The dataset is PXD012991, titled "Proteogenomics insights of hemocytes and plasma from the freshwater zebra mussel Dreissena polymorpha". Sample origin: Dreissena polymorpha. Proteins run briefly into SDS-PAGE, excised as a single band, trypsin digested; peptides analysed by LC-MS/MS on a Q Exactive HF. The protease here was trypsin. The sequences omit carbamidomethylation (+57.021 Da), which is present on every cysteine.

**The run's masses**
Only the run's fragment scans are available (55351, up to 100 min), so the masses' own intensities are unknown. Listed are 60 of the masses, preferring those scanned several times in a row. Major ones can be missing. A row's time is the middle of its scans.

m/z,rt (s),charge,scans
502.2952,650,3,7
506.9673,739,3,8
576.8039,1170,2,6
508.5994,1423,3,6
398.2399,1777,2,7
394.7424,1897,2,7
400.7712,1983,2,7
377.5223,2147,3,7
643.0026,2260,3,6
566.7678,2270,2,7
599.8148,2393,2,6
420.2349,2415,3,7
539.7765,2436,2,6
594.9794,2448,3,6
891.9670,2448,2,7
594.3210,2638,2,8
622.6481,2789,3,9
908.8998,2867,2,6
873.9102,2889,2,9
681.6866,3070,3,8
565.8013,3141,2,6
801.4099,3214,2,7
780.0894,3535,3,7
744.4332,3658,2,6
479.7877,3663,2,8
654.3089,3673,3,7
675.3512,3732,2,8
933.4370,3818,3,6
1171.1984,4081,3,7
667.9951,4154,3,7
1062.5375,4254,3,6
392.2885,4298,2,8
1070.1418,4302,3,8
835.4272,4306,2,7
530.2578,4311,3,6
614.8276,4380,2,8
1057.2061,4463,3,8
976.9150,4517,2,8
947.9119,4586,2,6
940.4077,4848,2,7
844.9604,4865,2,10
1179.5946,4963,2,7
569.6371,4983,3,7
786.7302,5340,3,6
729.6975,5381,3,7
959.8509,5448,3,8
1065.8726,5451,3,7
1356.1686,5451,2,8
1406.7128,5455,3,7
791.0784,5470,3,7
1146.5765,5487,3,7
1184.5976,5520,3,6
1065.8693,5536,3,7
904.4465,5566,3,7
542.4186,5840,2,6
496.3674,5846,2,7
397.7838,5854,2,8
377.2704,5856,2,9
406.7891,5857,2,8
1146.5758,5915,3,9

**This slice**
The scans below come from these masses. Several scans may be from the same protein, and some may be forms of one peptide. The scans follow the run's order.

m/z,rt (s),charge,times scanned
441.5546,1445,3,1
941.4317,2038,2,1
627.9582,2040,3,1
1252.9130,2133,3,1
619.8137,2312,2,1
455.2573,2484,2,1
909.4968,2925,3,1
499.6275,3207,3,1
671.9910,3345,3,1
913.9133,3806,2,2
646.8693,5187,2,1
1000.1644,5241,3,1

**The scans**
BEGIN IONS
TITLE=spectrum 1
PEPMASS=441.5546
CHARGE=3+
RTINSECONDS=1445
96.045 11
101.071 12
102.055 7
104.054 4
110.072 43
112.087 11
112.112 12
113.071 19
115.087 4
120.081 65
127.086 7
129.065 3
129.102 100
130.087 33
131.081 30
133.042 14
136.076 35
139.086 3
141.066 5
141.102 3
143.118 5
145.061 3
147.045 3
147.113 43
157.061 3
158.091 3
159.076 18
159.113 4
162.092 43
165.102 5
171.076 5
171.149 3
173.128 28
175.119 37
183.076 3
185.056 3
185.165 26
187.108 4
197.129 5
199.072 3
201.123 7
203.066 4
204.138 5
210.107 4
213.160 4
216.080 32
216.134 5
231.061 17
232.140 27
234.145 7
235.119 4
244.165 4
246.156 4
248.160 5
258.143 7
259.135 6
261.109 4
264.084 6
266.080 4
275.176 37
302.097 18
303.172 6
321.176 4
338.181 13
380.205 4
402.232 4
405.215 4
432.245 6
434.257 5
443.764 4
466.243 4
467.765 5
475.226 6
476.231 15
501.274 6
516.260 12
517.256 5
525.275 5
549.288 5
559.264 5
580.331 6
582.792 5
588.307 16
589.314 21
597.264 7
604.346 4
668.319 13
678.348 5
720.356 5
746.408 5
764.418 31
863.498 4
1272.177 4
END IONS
Best match: GTDDAVSKDLSSK (99%)
Protein: DH domain-containing protein (DPMN_124233, A0A9D4JS03)
Assignments:
m/z 129.102: y1-H2O
m/z 130.087: y1-NH3
m/z 131.081: a2
m/z 141.066: b2-H2O
m/z 147.113: y1
m/z 159.076: b2
m/z 216.134: y2-H2O
m/z 234.145: y2
m/z 303.172: y3-H2O
m/z 321.176: y3
m/z 432.245: y8(2+)
m/z 434.257: y4
m/z 467.765: y9(2+)
m/z 525.275: y10(2+)
m/z 549.288: y5
m/z 582.792: y11(2+)
m/z 746.408: y7-H2O
m/z 764.418: y7

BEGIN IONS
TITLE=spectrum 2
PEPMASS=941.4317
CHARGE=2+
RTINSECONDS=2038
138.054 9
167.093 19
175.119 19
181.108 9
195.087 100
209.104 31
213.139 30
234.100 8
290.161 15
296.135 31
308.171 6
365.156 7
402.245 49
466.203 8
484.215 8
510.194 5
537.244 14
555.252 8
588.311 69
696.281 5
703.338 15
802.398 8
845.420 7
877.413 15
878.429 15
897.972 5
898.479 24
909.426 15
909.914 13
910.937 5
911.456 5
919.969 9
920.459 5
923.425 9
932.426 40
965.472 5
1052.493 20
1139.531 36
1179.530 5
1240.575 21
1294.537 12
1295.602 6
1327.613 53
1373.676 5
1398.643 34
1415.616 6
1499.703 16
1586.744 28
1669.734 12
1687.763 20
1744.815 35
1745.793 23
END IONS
Best match: HGTSTASTSSYVDADNLR (99%)
Protein: DH domain-containing protein (DPMN_124233, A0A9D4JS03)
Assignments:
m/z 167.093: a2
m/z 175.119: y1
m/z 195.087: b2
m/z 296.135: b3
m/z 365.156: b4-H2O
m/z 402.245: y3
m/z 466.203: b5-H2O
m/z 484.215: b5
m/z 537.244: b6-H2O
m/z 555.252: b6
m/z 588.311: y5
m/z 703.338: y6
m/z 802.398: y7
m/z 932.426: prec-H2O(2+)
m/z 965.472: y8
m/z 1052.493: y9
m/z 1139.531: y10
m/z 1179.530: b12
m/z 1240.575: y11
m/z 1294.537: b13
m/z 1327.613: y12
m/z 1398.643: y13
m/z 1499.703: y14
m/z 1586.744: y15
m/z 1687.763: y16
m/z 1744.815: y17

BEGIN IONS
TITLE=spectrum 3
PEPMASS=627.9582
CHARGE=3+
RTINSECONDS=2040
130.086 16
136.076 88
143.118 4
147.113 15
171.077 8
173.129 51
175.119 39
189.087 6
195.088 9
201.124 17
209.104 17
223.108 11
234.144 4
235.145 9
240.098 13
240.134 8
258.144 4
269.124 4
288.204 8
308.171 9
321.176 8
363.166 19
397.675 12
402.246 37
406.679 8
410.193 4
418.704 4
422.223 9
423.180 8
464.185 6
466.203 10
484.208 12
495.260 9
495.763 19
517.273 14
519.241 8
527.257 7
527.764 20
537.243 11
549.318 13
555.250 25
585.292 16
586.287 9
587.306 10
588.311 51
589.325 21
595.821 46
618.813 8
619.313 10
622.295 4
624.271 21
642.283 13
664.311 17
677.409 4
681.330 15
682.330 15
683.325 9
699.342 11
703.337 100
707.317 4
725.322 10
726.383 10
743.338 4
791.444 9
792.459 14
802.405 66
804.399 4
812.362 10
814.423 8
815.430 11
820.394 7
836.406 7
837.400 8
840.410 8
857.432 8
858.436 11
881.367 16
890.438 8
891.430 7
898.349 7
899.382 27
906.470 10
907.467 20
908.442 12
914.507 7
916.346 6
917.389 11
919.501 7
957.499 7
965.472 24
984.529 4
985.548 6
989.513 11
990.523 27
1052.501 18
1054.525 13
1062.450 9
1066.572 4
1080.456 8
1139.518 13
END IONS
Same neutral mass as scan 2, in a different charge state and at about the same time. Recurring here: that scan's b6, y1, y3, y5, y6, y7, y8 and y9.
Best match: HGTSTASTSSYVDADNLR (99%)
Protein: DH domain-containing protein (DPMN_124233, A0A9D4JS03)
Assignments:
m/z 136.076: immonium Y
m/z 171.077: int TS-H2O
m/z 175.119: y1
m/z 189.087: int TS
m/z 195.088: b2
m/z 269.124: b6-H2O(2+)
m/z 288.204: y2
m/z 363.166: b8-H2O(2+)
m/z 402.246: y3
m/z 406.679: b9-H2O(2+)
m/z 466.203: b5-H2O
m/z 517.273: y4
m/z 527.257: a6
m/z 537.243: b6-H2O
m/z 555.250: b6
m/z 588.311: y5
m/z 624.271: b7-H2O
m/z 642.283: b7
m/z 664.311: y12(2+)
m/z 703.337: y6
m/z 725.322: b8-H2O
m/z 743.338: b8
m/z 802.405: y7
m/z 812.362: b9-H2O
m/z 899.382: b10-H2O
m/z 917.389: b10
m/z 965.472: y8
m/z 1052.501: y9
m/z 1062.450: b11-H2O
m/z 1080.456: b11

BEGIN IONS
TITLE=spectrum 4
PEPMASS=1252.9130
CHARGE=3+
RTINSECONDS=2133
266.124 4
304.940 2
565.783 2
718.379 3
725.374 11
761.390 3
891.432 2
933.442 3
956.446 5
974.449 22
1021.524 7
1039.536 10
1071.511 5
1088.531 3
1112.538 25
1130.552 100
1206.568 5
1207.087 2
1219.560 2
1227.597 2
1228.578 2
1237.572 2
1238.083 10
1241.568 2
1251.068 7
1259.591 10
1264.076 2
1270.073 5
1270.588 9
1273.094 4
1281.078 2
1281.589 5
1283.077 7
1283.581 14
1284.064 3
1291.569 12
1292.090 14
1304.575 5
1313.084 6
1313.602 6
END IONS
Best match: unassigned

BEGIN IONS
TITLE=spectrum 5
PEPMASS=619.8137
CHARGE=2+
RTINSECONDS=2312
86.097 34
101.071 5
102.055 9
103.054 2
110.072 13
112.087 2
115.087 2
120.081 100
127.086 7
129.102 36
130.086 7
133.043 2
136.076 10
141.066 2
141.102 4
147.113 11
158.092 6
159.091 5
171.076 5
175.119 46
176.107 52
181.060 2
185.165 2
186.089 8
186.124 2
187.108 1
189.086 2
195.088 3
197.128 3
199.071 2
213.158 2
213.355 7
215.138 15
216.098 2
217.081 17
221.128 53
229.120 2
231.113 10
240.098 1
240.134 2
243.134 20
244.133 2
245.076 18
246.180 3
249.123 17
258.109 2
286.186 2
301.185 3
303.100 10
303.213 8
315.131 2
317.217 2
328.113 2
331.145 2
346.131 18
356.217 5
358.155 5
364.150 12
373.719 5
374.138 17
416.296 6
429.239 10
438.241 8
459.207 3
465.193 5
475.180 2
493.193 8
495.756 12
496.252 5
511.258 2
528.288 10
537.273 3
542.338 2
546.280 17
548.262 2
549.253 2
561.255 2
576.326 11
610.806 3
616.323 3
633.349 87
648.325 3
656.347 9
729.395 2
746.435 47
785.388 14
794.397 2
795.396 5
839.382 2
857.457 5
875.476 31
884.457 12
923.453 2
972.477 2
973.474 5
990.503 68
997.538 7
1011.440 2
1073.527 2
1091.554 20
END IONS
Best match: FTDELGCIKR (99%)
Protein: Uncharacterized protein (DPMN_143675, A0A9D4GE57)
Assignments:
m/z 86.097: immonium L/I
m/z 102.055: immonium E
m/z 112.087: immonium R-NH3
m/z 120.081: immonium F
m/z 133.043: immonium C(cam)
m/z 158.092: y1-NH3
m/z 175.119: y1
m/z 189.086: int TD-CO
m/z 199.071: int TD-H2O
m/z 217.081: int TD
m/z 221.128: a2
m/z 231.113: b2-H2O
m/z 245.076: int DE
m/z 249.123: b2
m/z 286.186: y2-NH3
m/z 303.213: y2
m/z 331.145: int LGC
m/z 364.150: b3
m/z 373.719: y6(2+)
m/z 416.296: y3
m/z 429.239: y7-H2O(2+)
m/z 438.241: y7(2+)
m/z 459.207: int TDEL
m/z 475.180: b4-H2O
m/z 493.193: b4
m/z 495.756: y8(2+)
m/z 537.273: y9-H2O(2+)
m/z 546.280: y9(2+)
m/z 576.326: y4
m/z 610.806: prec-H2O(2+)
m/z 616.323: y5-NH3
m/z 633.349: y5
m/z 746.435: y6
m/z 875.476: y7
m/z 973.474: y8-NH3
m/z 990.503: y8
m/z 1091.554: y9
Likely co-fragmented peptide: LEIVEQPQQR/2 at m/z 620.34, with b2 243.134, b3 356.217, y4 528.288, y5 656.347, y6 785.388, y7 884.457, y8 997.538

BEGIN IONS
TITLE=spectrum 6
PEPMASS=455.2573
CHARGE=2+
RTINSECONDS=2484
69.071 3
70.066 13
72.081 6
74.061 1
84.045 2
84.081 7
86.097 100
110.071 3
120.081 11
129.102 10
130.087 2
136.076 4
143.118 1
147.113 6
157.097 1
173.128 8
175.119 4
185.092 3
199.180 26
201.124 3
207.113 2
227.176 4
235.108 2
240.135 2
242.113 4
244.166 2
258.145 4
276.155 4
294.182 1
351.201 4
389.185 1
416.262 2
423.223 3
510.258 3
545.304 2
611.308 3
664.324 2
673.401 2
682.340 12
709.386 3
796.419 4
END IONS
Best match: KETKFEK (70%); something else (30%)
Protein: Uncharacterized protein (DPMN_186812, A0A9D4I8H5), if the peptide is right
Assignments:
m/z 74.061: immonium T
m/z 84.045: immonium E-H2O
m/z 84.081: immonium K-NH3
m/z 120.081: immonium F
m/z 129.102: y1-H2O
m/z 130.087: y1-NH3
m/z 147.113: y1
m/z 240.135: b2-H2O
m/z 258.145: b2
m/z 276.155: y2
m/z 423.223: y3

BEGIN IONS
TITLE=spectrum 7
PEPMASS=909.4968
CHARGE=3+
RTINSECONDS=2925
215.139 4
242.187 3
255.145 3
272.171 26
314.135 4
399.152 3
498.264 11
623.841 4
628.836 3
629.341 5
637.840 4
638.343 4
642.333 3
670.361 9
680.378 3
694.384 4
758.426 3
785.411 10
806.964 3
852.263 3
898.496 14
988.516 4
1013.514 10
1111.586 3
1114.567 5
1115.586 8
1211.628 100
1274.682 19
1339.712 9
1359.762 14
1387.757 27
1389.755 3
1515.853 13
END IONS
Best match: ELEKRPISSAYIKPTDLSTVPEPR (90%)
Protein: DH domain-containing protein (DPMN_124233, A0A9D4JS03)
Assignments:
m/z 215.139: a2
m/z 242.187: int IK
m/z 255.145: y2-NH3
m/z 272.171: y2
m/z 314.135: int PTD
m/z 498.264: y4
m/z 628.836: b11-H2O(2+)
m/z 637.840: b11(2+)
m/z 638.343: b11(2+) M+1
m/z 670.361: y12(2+)
m/z 680.378: y6-H2O
m/z 694.384: b12(2+)
m/z 758.426: b13(2+)
m/z 785.411: y7
m/z 806.964: b14(2+)
m/z 898.496: y8
m/z 1013.514: y9
m/z 1114.567: y10
m/z 1211.628: y11
m/z 1274.682: b11
m/z 1339.712: y12
m/z 1359.762: a12
m/z 1387.757: b12
m/z 1515.853: b13

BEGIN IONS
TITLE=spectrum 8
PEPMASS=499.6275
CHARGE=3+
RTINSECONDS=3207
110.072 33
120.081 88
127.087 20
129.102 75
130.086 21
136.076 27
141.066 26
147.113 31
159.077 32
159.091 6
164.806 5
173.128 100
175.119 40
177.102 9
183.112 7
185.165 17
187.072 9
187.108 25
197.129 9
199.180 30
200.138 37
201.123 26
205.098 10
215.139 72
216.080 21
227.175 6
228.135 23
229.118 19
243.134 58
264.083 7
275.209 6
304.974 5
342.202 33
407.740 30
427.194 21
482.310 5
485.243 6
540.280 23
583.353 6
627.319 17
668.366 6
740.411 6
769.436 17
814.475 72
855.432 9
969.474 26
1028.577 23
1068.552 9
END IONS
Best match: LELLDVPNSQIKK (90%)
Protein: Uncharacterized protein (DPMN_143675, A0A9D4GE57)
Assignments:
m/z 129.102: y1-H2O
m/z 130.086: y1-NH3
m/z 147.113: y1
m/z 215.139: a2
m/z 243.134: b2
m/z 275.209: y2
m/z 342.202: int LLD
m/z 407.740: y7(2+)
m/z 427.194: int PNSQ
m/z 540.280: int PNSQI
m/z 814.475: y7
m/z 1028.577: y9

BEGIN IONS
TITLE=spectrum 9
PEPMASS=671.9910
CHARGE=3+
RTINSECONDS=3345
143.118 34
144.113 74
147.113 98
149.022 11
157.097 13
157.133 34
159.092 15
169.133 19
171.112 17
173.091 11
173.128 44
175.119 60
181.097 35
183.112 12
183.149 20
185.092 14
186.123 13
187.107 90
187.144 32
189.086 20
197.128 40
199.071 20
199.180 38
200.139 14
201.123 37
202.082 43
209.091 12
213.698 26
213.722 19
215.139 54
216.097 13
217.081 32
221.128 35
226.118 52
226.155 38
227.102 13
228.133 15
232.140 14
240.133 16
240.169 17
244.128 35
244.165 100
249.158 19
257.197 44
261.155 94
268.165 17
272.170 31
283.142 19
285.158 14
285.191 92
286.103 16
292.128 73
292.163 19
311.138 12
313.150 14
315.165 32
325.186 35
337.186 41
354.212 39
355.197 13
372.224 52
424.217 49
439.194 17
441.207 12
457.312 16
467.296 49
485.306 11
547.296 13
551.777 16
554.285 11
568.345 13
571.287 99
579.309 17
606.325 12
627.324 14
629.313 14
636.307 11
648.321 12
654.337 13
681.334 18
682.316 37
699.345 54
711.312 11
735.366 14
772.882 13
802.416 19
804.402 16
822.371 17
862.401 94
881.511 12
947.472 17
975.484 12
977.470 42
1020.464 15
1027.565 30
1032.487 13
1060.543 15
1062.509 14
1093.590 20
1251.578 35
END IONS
Best match: YKSNLESESLYQFYNK via the M+1 peak (99%)
Protein: DH domain-containing protein (DPMN_124233, A0A9D4JS03)
Assignments:
m/z 147.113: y1
m/z 181.097: b3-H2O(2+)
m/z 244.128: y2-NH3
m/z 261.155: y2
m/z 292.163: b2
m/z 315.165: int SNL
m/z 424.217: y3
m/z 439.194: int YQF
m/z 571.287: y4
m/z 606.325: b5
m/z 682.316: y5-NH3
m/z 699.345: y5
m/z 735.366: b6
m/z 862.401: y6
m/z 975.484: y7
m/z 1020.464: b9-H2O
m/z 1062.509: y8

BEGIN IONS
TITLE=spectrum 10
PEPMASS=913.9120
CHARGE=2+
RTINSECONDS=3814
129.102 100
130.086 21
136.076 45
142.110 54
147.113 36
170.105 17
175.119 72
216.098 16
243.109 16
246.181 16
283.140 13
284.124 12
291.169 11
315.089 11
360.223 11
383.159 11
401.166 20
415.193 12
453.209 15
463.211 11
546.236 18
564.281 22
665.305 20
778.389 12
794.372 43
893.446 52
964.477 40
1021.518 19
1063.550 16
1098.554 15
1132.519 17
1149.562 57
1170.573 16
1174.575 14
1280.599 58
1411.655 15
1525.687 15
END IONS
Best match: ATQNMMQQVTENFQR via the M+1 peak (90%)
Protein: Enhancer of mRNA-decapping protein 4 C-terminal domain-containing protein (DPMN_097700, A0A9D4LC83)
Assignments:
m/z 175.119: y1
m/z 243.109: int QN
m/z 283.140: b3-H2O
m/z 284.124: b3-NH3
m/z 415.193: b4
m/z 546.236: b5
m/z 564.281: y4
m/z 794.372: y6
m/z 893.446: y7
m/z 1021.518: y8
m/z 1132.519: y9-NH3
m/z 1149.562: y9
m/z 1280.599: y10
m/z 1411.655: y11
m/z 1525.687: y12

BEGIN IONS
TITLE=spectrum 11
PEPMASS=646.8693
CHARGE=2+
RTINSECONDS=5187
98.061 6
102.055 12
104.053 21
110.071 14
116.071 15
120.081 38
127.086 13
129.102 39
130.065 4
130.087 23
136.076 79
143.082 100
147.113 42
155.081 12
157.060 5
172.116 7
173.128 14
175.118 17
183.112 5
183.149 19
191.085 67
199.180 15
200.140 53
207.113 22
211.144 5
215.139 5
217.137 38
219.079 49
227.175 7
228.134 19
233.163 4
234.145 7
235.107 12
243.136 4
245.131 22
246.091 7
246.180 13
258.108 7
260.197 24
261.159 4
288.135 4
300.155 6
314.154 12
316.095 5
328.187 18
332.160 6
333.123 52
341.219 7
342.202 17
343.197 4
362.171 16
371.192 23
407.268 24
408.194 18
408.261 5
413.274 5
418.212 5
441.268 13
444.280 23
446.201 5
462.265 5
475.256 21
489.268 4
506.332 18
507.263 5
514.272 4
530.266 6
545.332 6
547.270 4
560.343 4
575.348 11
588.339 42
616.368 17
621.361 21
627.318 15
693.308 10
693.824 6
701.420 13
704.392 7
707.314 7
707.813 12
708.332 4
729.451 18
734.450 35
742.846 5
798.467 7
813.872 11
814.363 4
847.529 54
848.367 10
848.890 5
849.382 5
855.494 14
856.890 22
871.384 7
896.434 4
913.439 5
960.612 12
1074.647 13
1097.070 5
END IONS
Best match: SMNILIDVFLK (99%)
Protein: DH domain-containing protein (DPMN_124233, A0A9D4JS03)
Assignments:
m/z 104.053: immonium M
m/z 120.081: immonium F
m/z 129.102: y1-H2O
m/z 130.087: y1-NH3
m/z 147.113: y1
m/z 191.085: a2
m/z 219.079: b2
m/z 260.197: y2
m/z 316.095: b3-NH3
m/z 328.187: int IDV
m/z 333.123: b3
m/z 341.219: int NIL
m/z 342.202: int LID
m/z 362.171: int DVF
m/z 407.268: y3
m/z 418.212: a4
m/z 441.268: int LIDV
m/z 446.201: b4
m/z 475.256: int IDVF
m/z 506.332: y4
m/z 621.361: y5
m/z 734.450: y6
m/z 847.529: y7
m/z 960.612: y8
m/z 1074.647: y9
Likely co-fragmented peptide: MLYVIPFSMGPIGSPLSK/3 at m/z 646.35, with y2 234.145, b2 245.131, b3 408.194, y4 444.280, b4 507.263, y6 588.339, y7 701.420, y9 855.494

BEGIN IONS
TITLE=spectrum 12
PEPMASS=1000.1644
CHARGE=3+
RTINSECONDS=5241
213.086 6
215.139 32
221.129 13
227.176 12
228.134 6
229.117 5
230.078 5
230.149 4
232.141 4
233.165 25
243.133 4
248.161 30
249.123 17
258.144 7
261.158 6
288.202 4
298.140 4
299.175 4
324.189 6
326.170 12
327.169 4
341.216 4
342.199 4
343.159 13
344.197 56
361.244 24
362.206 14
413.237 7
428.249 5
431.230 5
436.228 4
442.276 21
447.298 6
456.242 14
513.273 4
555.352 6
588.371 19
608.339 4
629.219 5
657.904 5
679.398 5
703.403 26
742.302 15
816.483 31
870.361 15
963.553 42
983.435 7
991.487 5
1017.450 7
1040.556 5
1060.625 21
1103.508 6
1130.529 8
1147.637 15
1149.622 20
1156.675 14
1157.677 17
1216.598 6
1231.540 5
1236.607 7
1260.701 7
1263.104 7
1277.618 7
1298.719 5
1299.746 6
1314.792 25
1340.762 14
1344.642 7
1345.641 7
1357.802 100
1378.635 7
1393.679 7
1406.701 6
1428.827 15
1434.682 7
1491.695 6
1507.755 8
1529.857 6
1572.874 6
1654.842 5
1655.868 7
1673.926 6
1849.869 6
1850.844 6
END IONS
Best match: ITFLSSDSDHLQFTEQWFIDNIITK (99%)
Protein: Palmitoyl-protein thioesterase 1 (DPMN_073926, A0A9D3YGQ0)
Assignments:
m/z 215.139: b2
m/z 230.149: y2-H2O
m/z 248.161: y2
m/z 341.216: int NII
m/z 343.159: int IDN
m/z 344.197: b3-H2O
m/z 361.244: y3
m/z 362.206: b3
m/z 456.242: int IDNI
m/z 588.371: y5
m/z 703.403: y6
m/z 816.483: y7
m/z 963.553: y8
m/z 1103.508: b10
m/z 1149.622: y9
m/z 1216.598: b11
m/z 1263.104: b21(2+)
m/z 1344.642: b12
m/z 1345.641: b12 M+1
m/z 1434.682: y24-NH3(2+)
m/z 1491.695: b13
m/z 1507.755: y12
m/z 1654.842: y13
m/z 1849.869: b16

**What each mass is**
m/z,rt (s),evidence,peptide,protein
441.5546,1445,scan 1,GTDDAVSKDLSSK,DH domain-containing protein (A0A9D4JS03)
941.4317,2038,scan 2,HGTSTASTSSYVDADNLR,DH domain-containing protein (A0A9D4JS03)
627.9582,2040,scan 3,HGTSTASTSSYVDADNLR,DH domain-containing protein (A0A9D4JS03)
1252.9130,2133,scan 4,not assigned,-
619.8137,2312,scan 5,FTDELGCIKR,Uncharacterized protein (A0A9D4GE57)
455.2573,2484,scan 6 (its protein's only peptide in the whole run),KETKFEK (uncertain),"Uncharacterized protein (A0A9D4I8H5), if the peptide is right (rests on one peptide)"
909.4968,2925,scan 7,ELEKRPISSAYIKPTDLSTVPEPR,DH domain-containing protein (A0A9D4JS03)
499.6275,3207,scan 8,LELLDVPNSQIKK,Uncharacterized protein (A0A9D4GE57)
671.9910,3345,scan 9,YKSNLESESLYQFYNK via the M+1 peak,DH domain-containing protein (A0A9D4JS03)
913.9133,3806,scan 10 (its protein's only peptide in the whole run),ATQNMMQQVTENFQR via the M+1 peak,Enhancer of mRNA-decapping protein 4 C-terminal domain-containing protein (A0A9D4LC83) (rests on one peptide)
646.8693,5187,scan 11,SMNILIDVFLK,DH domain-containing protein (A0A9D4JS03)
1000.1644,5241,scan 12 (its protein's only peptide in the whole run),ITFLSSDSDHLQFTEQWFIDNIITK,Palmitoyl-protein thioesterase 1 (A0A9D3YGQ0) (rests on one peptide)

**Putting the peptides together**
- Scans 1, 2, 3, 7, 9 and 11: 5 peptides of DH domain-containing protein (DPMN_124233, A0A9D4JS03). These scans cover residues 259-271, 1039-1056, 1089-1112, 1152-1167 and 1293-1303 of its 1390 residues.
- Scans 5 and 8: 2 peptides of Uncharacterized protein (DPMN_143675, A0A9D4GE57). These scans cover residues 22-31 and 226-238 of its 281 residues.